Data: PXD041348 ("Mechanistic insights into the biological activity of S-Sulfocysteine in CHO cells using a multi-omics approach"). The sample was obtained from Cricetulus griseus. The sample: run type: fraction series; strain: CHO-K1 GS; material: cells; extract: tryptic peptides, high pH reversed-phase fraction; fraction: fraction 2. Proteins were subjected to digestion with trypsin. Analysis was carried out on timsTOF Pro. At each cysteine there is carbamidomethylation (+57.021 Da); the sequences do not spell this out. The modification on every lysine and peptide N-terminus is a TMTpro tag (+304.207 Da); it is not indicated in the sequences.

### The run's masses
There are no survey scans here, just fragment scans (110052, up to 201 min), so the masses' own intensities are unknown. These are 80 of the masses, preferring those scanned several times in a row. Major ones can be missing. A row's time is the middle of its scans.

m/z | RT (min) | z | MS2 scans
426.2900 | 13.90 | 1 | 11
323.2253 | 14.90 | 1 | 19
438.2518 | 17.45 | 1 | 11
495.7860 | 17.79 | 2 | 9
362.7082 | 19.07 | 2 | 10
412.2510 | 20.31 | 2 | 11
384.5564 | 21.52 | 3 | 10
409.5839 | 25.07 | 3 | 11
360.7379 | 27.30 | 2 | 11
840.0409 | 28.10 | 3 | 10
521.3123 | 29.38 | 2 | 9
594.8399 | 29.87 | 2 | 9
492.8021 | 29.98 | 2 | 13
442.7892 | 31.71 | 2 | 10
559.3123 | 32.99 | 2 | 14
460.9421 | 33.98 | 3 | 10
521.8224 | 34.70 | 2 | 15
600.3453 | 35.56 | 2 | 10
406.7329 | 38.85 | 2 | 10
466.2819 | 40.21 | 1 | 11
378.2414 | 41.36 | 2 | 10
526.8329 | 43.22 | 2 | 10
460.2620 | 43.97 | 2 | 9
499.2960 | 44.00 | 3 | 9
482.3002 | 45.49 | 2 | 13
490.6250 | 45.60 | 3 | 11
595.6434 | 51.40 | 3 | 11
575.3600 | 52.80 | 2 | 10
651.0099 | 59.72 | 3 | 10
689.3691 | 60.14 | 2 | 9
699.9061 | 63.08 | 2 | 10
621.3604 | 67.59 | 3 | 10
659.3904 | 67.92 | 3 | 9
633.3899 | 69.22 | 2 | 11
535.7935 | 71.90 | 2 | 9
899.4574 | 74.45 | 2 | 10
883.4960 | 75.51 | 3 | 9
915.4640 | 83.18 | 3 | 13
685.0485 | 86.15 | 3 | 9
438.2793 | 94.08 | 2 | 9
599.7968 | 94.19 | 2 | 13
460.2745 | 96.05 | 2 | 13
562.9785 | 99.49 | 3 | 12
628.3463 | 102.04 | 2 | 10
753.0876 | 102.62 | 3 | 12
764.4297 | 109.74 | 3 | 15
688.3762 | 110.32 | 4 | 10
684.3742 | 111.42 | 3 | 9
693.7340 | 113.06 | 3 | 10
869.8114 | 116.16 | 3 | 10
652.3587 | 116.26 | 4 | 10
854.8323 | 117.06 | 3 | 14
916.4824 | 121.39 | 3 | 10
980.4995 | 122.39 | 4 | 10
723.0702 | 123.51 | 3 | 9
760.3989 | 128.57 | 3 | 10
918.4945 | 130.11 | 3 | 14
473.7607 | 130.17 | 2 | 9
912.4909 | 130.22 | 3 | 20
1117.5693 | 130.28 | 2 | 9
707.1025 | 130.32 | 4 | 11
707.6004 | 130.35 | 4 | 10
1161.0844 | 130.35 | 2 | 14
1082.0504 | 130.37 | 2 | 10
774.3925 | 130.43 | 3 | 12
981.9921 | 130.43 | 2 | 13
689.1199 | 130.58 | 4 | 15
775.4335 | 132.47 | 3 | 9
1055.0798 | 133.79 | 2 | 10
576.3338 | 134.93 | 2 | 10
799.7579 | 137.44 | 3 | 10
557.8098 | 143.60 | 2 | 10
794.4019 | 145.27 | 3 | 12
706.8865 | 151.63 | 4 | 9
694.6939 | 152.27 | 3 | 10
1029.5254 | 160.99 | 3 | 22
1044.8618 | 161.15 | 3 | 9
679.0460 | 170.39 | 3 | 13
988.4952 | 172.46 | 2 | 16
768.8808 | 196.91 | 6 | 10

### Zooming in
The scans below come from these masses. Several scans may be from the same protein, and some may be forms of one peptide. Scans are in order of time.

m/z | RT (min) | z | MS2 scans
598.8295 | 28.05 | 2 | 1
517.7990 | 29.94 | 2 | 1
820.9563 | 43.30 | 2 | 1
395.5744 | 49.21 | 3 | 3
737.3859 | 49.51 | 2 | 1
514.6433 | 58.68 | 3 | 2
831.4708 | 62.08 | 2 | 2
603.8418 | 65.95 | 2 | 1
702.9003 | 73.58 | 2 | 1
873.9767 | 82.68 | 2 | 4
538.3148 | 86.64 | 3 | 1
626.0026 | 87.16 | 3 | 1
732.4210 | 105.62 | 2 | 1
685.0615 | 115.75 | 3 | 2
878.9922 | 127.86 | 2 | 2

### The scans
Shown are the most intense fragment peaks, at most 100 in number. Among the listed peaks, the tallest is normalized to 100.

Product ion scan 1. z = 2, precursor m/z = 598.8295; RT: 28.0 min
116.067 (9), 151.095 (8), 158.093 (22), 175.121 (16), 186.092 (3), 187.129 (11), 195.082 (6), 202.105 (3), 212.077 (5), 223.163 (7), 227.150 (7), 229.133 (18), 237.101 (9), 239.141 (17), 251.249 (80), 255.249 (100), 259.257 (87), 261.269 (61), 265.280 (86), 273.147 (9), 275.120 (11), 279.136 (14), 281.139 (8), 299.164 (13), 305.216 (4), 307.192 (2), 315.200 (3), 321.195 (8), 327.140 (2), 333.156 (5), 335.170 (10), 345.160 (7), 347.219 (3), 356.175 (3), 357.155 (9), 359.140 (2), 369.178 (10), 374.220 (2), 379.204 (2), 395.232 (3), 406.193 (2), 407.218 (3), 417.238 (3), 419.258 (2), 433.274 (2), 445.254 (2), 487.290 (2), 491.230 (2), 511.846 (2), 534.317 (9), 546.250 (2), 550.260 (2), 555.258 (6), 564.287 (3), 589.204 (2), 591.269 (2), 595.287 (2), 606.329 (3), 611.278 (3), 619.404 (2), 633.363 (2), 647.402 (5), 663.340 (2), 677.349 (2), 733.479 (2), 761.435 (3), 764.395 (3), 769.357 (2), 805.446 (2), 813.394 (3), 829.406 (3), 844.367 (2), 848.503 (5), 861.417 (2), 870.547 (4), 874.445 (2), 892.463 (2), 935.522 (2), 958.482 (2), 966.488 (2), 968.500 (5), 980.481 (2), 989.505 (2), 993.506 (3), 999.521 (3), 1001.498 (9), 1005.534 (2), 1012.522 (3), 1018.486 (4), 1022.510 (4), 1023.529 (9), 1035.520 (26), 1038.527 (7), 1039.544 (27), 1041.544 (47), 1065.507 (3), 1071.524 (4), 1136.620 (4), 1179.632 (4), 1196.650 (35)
Match: QTLNSSSR, probability 90%
Peak annotations: 1196.650: parent; 158.093: y1-NH3; 175.121: y1; 534.317: b2; 647.402: b3; 305.216: cleaved tag; 764.395: y7; 761.435: b4; 663.340: y6; 433.274: b1; 1005.534: b7-NH3; 619.404: a3; 935.522: b6; 550.260: y5

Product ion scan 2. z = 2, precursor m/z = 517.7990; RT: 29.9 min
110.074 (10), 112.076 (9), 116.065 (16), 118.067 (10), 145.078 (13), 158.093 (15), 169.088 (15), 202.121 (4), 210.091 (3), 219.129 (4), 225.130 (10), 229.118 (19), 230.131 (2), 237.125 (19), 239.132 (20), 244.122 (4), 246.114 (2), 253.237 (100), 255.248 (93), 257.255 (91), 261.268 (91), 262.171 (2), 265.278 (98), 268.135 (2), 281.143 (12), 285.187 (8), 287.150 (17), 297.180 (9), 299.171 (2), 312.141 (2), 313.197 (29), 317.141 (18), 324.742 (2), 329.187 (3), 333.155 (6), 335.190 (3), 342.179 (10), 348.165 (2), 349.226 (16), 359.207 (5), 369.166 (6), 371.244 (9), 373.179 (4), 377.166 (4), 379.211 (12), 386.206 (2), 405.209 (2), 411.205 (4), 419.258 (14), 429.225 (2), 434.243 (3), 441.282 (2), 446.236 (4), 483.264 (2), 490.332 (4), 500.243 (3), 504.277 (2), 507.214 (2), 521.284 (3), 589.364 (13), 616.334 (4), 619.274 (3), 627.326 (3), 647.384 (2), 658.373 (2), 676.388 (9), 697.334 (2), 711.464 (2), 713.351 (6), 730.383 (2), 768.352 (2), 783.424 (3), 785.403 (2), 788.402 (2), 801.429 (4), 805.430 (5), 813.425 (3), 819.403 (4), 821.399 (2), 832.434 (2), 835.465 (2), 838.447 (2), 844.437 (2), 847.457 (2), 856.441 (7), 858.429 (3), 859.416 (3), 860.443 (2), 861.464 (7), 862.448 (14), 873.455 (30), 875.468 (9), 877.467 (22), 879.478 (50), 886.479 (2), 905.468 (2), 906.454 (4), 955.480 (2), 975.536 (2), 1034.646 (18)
Match: NVASPSR, probability 55%
Peak annotations: 158.093: y1-NH3; 419.258: b1; 589.364: b3; 342.179: y3-NH3; 676.388: b4; 359.207: y3; 446.236: y4; 490.332: a2; 616.334: y6; 500.243: y5-NH3; 658.373: b4-H2O

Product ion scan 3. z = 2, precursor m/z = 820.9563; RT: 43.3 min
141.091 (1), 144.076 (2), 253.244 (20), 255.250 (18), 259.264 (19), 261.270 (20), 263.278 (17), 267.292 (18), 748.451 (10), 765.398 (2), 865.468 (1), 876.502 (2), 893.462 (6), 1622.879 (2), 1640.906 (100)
Match: SQSSAQPAEK, probability 60%
Peak annotations: 1640.906: parent; 748.451: y4; 893.462: b6; 765.398: b5; 876.502: y5; 865.468: a6

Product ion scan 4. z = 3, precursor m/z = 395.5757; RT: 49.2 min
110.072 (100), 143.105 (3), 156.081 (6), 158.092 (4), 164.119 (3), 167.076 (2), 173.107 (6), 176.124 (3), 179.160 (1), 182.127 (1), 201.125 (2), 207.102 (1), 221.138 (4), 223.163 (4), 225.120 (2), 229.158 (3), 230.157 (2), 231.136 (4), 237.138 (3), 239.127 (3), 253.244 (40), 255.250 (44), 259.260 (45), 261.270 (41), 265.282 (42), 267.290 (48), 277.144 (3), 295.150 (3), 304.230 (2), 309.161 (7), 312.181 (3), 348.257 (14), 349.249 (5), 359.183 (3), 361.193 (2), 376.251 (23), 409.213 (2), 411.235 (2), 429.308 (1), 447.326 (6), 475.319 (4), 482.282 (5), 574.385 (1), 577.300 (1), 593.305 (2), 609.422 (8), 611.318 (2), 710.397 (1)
Match: AVVEAVHR, probability 95%
Peak annotations: 110.072: immonium H; 376.251: b1; 348.257: a1; 447.326: a2; 482.282: y4; 475.319: b2; 158.092: y1-NH3; 295.150: y2-NH3; 312.181: y2; 593.305: y5-H2O; 611.318: y5; 710.397: y6; 574.385: b3

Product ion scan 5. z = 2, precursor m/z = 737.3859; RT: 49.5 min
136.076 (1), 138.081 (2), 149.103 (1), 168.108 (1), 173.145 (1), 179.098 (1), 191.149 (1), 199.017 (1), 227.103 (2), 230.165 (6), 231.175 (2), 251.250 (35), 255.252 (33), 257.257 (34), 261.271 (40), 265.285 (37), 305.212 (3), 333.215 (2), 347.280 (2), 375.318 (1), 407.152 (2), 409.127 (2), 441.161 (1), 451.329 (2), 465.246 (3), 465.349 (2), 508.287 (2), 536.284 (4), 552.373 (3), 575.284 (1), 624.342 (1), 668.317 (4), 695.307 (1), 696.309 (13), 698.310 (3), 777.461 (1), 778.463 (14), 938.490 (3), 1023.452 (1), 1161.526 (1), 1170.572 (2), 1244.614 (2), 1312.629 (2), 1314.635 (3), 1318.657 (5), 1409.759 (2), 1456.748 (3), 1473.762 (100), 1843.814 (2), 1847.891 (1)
Match: CACPETK, probability 65%
Peak annotations: 1473.762: parent; 778.463: y4; 696.309: b3; 668.317: a3; 536.284: b2; 305.212: cleaved tag; 465.246: b1; 938.490: y5; 552.373: y2; 508.287: a2; 1023.452: b6

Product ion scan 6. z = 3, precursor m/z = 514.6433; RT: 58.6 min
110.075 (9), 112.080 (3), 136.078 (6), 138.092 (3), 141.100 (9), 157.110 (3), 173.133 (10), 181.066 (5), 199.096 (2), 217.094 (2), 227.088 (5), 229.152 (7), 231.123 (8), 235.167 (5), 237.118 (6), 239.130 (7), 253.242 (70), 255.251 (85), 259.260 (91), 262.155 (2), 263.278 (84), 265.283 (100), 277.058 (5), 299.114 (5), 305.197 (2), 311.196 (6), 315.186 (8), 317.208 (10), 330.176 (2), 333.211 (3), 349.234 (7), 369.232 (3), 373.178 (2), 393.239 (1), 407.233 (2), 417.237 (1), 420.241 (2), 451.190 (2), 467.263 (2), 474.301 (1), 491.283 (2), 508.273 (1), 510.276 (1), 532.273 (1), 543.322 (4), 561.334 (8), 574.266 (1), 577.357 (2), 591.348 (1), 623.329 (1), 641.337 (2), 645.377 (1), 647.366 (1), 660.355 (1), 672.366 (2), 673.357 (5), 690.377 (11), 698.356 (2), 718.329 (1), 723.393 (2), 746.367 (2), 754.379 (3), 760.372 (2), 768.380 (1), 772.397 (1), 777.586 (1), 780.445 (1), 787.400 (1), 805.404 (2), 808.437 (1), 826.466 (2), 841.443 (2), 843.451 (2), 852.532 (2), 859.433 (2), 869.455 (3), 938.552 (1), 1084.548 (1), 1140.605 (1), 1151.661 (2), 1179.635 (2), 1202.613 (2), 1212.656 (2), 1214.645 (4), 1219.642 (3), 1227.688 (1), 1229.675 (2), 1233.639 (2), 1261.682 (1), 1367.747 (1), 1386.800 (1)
Match: KDESLVSR, probability 90%
Peak annotations: 690.377: y6; 561.334: y5; 673.357: y6-NH3; 543.322: y5-H2O; 852.532: b2; 262.155: y2; 805.404: y7; 672.366: y6-H2O; 474.301: y4; 787.400: y7-H2O; 591.348: b5 2+

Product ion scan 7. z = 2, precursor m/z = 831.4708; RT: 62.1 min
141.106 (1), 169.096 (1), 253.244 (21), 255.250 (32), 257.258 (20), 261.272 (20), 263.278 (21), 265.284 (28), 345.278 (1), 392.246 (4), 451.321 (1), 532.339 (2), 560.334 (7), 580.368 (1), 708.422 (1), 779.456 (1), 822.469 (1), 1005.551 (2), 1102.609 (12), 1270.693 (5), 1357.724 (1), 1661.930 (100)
Match: SPAPPEAQEK, probability 90%
Peak annotations: 1661.930: parent; 1102.609: y7; 560.334: b3; 1270.693: y9; 392.246: b1; 1005.551: y6; 532.339: a3; 822.469: parent-H2O 2+; 451.321: y1; 779.456: y4; 580.368: y2; 708.422: y3

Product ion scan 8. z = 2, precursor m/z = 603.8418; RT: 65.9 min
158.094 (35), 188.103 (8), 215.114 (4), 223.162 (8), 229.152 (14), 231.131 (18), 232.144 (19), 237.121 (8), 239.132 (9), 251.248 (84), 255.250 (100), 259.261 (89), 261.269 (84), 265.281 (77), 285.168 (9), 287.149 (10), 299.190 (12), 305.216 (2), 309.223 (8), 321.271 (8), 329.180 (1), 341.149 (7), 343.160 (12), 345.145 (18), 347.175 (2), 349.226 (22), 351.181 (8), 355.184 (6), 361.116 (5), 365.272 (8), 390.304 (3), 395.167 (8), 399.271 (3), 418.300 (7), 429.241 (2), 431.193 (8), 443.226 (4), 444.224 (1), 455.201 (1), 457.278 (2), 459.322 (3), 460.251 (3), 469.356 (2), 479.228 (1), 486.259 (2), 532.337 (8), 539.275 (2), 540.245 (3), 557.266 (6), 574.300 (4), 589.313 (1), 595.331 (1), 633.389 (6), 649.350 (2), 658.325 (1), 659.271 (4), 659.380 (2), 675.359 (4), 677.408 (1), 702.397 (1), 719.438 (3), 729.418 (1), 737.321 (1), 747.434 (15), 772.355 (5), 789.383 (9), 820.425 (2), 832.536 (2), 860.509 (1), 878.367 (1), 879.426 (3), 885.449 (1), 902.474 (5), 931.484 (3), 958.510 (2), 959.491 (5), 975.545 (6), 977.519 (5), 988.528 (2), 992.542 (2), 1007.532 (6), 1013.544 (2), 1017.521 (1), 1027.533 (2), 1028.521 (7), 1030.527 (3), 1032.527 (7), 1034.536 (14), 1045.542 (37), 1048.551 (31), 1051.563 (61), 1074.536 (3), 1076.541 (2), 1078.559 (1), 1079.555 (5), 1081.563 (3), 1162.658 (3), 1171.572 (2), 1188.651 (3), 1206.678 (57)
Match: unidentified

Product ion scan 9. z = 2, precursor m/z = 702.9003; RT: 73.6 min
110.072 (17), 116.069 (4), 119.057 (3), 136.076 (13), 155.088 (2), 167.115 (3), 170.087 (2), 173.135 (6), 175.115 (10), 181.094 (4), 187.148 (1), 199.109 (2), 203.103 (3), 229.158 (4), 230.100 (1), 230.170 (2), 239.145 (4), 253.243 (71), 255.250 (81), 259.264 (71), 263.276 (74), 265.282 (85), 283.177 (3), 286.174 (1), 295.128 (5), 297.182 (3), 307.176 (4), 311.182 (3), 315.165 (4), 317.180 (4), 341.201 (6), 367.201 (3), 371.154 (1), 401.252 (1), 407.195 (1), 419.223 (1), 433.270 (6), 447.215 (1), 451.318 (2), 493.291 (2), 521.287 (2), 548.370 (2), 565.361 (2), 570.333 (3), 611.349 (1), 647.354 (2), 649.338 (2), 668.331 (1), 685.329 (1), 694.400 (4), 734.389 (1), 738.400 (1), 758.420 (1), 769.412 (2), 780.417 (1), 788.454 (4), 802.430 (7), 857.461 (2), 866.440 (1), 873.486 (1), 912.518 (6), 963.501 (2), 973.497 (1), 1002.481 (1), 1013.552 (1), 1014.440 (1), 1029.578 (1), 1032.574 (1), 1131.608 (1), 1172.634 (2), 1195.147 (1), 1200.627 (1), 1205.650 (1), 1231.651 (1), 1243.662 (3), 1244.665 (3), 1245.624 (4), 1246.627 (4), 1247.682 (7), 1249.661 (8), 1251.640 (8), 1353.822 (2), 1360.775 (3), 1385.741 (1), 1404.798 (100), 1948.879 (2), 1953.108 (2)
Match: no confident match

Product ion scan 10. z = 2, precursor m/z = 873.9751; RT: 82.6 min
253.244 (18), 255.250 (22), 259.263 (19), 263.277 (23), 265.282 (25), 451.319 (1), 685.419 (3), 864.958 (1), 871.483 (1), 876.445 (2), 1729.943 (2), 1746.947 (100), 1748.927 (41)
Match: SVEQQADSFK, probability 85%
Peak annotations: 1746.947: parent; 685.419: y3; 864.958: parent-H2O 2+; 871.483: y5; 451.319: y1

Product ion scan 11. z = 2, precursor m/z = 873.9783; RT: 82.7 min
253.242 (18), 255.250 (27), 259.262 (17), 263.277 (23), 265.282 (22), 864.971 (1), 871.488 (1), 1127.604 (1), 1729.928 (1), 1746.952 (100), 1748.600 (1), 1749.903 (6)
Match: SVEQQADSFK, probability 60%
Peak annotations: 1746.952: parent; 871.488: y5; 864.971: parent-H2O 2+; 1127.604: y7

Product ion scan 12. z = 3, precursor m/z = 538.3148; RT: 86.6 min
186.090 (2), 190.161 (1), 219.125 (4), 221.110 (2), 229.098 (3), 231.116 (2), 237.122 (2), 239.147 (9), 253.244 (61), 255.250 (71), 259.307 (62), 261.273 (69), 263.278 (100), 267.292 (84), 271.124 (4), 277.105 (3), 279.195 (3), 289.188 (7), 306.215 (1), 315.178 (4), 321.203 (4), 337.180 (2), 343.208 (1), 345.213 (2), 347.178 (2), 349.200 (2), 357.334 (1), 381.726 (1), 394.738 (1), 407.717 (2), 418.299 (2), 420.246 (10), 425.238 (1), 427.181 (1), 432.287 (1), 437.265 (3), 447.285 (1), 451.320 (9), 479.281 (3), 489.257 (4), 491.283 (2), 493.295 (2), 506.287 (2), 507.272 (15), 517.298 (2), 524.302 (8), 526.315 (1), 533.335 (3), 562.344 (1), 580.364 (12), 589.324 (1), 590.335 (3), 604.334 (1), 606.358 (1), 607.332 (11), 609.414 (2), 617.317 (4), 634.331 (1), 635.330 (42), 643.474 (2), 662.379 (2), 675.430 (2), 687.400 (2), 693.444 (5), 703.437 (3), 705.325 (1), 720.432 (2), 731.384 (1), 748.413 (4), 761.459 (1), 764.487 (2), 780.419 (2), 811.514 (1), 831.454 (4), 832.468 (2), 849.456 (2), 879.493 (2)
Match: DSQITAIEK, probability 99%
Peak annotations: 635.330: b3; 507.272: b2; 580.364: y2; 607.332: a3; 420.246: b1; 451.320: y1; 693.444: y3; 831.454: b5-H2O; 748.413: b4; 489.257: b2-H2O; 617.317: b3-H2O; 479.281: a2; 849.456: b5; 764.487: y4; 675.430: y3-H2O; 731.384: b4-NH3; 562.344: y2-H2O

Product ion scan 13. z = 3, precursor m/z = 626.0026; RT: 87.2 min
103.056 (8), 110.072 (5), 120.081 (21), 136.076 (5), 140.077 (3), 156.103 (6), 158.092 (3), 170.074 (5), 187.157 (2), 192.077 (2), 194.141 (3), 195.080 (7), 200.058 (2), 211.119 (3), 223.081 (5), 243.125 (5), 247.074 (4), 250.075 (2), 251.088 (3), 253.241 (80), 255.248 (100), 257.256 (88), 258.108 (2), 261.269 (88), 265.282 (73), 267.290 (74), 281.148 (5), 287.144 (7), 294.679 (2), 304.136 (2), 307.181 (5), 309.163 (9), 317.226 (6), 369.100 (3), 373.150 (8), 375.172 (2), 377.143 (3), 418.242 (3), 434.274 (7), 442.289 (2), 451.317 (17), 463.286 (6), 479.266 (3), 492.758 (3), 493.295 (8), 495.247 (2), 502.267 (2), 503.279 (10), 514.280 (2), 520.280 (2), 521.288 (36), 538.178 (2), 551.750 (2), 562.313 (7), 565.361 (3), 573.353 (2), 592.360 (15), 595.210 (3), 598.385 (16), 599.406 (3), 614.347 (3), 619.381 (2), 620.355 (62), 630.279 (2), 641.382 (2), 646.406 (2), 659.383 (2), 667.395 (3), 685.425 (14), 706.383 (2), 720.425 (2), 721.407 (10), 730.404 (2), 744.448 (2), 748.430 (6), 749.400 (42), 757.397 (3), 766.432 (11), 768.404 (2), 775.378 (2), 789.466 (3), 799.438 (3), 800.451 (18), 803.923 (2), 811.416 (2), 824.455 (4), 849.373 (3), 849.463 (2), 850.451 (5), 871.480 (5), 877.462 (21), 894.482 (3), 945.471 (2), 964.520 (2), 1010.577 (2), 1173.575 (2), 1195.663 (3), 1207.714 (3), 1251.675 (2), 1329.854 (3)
Compared with scan 10, this peptide measures about 129.05 Da heavier. Recurring here: scan 10's y1, y3 and y5.
Match: ESVEQQADSFK, probability 99%
Peak annotations: 620.355: b3; 749.400: b4; 521.288: b2; 120.081: immonium F; 877.462: b5; 800.451: y4; 451.317: y1; 598.385: y2; 592.360: a3; 685.425: y3; 503.279: b2-H2O; 721.407: a4; 493.295: a2; 871.480: y5; 849.463: a5; 1173.575: b8-H2O

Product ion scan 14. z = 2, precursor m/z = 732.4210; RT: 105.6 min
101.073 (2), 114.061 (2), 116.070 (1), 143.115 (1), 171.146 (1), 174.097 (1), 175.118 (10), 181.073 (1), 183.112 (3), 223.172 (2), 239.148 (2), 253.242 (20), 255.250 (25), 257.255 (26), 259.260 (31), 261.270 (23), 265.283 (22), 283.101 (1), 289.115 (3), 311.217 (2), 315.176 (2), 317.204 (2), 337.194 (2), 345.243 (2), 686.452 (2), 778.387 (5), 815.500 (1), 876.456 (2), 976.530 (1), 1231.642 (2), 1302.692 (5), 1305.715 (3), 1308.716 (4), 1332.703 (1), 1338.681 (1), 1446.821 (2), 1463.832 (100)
Match: SQEEVVSLLR, probability 90%
Peak annotations: 1463.832: parent; 175.118: y1; 778.387: b4; 686.452: y6; 815.500: y7; 976.530: b6

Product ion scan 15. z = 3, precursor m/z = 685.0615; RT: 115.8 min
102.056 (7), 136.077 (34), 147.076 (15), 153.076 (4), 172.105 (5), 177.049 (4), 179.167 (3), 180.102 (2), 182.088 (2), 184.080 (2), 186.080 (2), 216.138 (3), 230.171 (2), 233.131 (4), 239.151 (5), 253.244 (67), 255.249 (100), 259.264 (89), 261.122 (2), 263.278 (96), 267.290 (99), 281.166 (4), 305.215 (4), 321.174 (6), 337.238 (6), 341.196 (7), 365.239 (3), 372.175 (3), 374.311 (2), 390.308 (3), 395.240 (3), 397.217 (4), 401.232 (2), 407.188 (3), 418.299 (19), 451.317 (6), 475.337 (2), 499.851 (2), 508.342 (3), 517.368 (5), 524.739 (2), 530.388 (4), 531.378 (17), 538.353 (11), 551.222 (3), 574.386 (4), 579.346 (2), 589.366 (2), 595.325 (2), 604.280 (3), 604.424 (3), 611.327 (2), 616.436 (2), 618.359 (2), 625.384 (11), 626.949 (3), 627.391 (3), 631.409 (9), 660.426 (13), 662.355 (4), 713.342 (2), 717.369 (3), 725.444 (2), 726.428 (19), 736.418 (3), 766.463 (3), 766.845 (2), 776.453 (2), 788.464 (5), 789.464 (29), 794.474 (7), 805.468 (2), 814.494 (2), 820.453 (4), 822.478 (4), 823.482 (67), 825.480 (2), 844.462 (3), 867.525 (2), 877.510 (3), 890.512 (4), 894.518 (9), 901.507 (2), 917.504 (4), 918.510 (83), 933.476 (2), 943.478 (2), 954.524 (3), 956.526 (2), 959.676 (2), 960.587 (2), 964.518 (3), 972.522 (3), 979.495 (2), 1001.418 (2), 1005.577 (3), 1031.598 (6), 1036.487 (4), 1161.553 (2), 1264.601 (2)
Match: LLEEEIQAPTSSK, probability 99%
Peak annotations: 918.510: b5; 823.482: y5; 789.464: b4; 418.299: b1; 726.428: y4; 531.378: b2; 660.426: b3; 625.384: y3; 538.353: y2; 894.518: y6; 102.056: immonium E; 1031.598: b6; 451.317: y1; 890.512: a5; 305.215: cleaved tag; 372.175: int. LEE; 390.308: a1; 877.510: y6-NH3; 805.468: y5-H2O

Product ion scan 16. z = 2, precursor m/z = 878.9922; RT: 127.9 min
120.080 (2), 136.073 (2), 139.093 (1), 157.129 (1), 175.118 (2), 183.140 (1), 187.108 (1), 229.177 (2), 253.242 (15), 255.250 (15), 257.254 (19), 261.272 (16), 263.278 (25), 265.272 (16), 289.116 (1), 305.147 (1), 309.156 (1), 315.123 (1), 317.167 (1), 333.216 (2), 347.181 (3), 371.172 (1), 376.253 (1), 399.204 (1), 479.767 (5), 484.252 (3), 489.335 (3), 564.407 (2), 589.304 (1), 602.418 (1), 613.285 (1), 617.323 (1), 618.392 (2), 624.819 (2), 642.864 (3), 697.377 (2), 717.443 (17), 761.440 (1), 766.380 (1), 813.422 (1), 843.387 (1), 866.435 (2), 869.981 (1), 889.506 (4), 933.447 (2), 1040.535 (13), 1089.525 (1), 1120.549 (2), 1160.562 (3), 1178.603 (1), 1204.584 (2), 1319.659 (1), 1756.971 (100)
Match: ALLDPPLELNSDR, probability 90%
Peak annotations: 1756.971: parent; 717.443: b4; 1040.535: y9; 489.335: b2; 175.118: y1; 376.253: b1; 602.418: b3; 869.981: parent-H2O 2+

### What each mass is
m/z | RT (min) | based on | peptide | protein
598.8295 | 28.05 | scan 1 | QTLNSSSR | Arhgef7
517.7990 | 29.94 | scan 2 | NVASPSR (uncertain) | Opa1, if the peptide is right
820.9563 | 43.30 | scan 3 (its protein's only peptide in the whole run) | SQSSAQPAEK (uncertain) | Serine/threonine-protein phosphatase 1 regulatory subunit 10 (G3HQQ7), if the peptide is right (rests on one peptide)
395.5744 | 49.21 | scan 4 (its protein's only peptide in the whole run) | AVVEAVHR | Smg5 (rests on one peptide)
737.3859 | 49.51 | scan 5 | CACPETK (uncertain) | Cytochrome c oxidase copper chaperone (A0A8C2M6J4), if the peptide is right
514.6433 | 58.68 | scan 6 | KDESLVSR | Nup35
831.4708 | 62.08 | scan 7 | SPAPPEAQEK | Cytochrome c oxidase copper chaperone (A0A8C2M6J4)
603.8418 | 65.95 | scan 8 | not assigned | -
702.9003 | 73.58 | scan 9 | not assigned | -
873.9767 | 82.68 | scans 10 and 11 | SVEQQADSFK | Opa1
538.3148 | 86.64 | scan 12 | DSQITAIEK | RNA polymerase II-associated factor 1 homolog (G3HJD2)
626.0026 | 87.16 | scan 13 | ESVEQQADSFK | Opa1
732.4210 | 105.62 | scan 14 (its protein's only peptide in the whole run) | SQEEVVSLLR | Pard3 (rests on one peptide)
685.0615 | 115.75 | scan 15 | LLEEEIQAPTSSK | RNA polymerase II-associated factor 1 homolog (G3HJD2)
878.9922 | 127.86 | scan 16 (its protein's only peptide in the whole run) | ALLDPPLELNSDR | SH3 domain-binding protein 4 (A0A061IEW3) (rests on one peptide)

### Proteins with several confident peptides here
- Scans 10 and 13: 2 peptides of Dynamin-like GTPase OPA1, mitochondrial (Opa1, A0A9J7FY79). These scans cover residues 689-699 of its 1091 residues. Scans 2 and 11 may belong here too.
- Scans 12 and 15: 2 peptides of RNA polymerase II-associated factor 1 homolog (I79_010774, G3HJD2). These scans cover residues 111-123 and 177-185 of its 537 residues.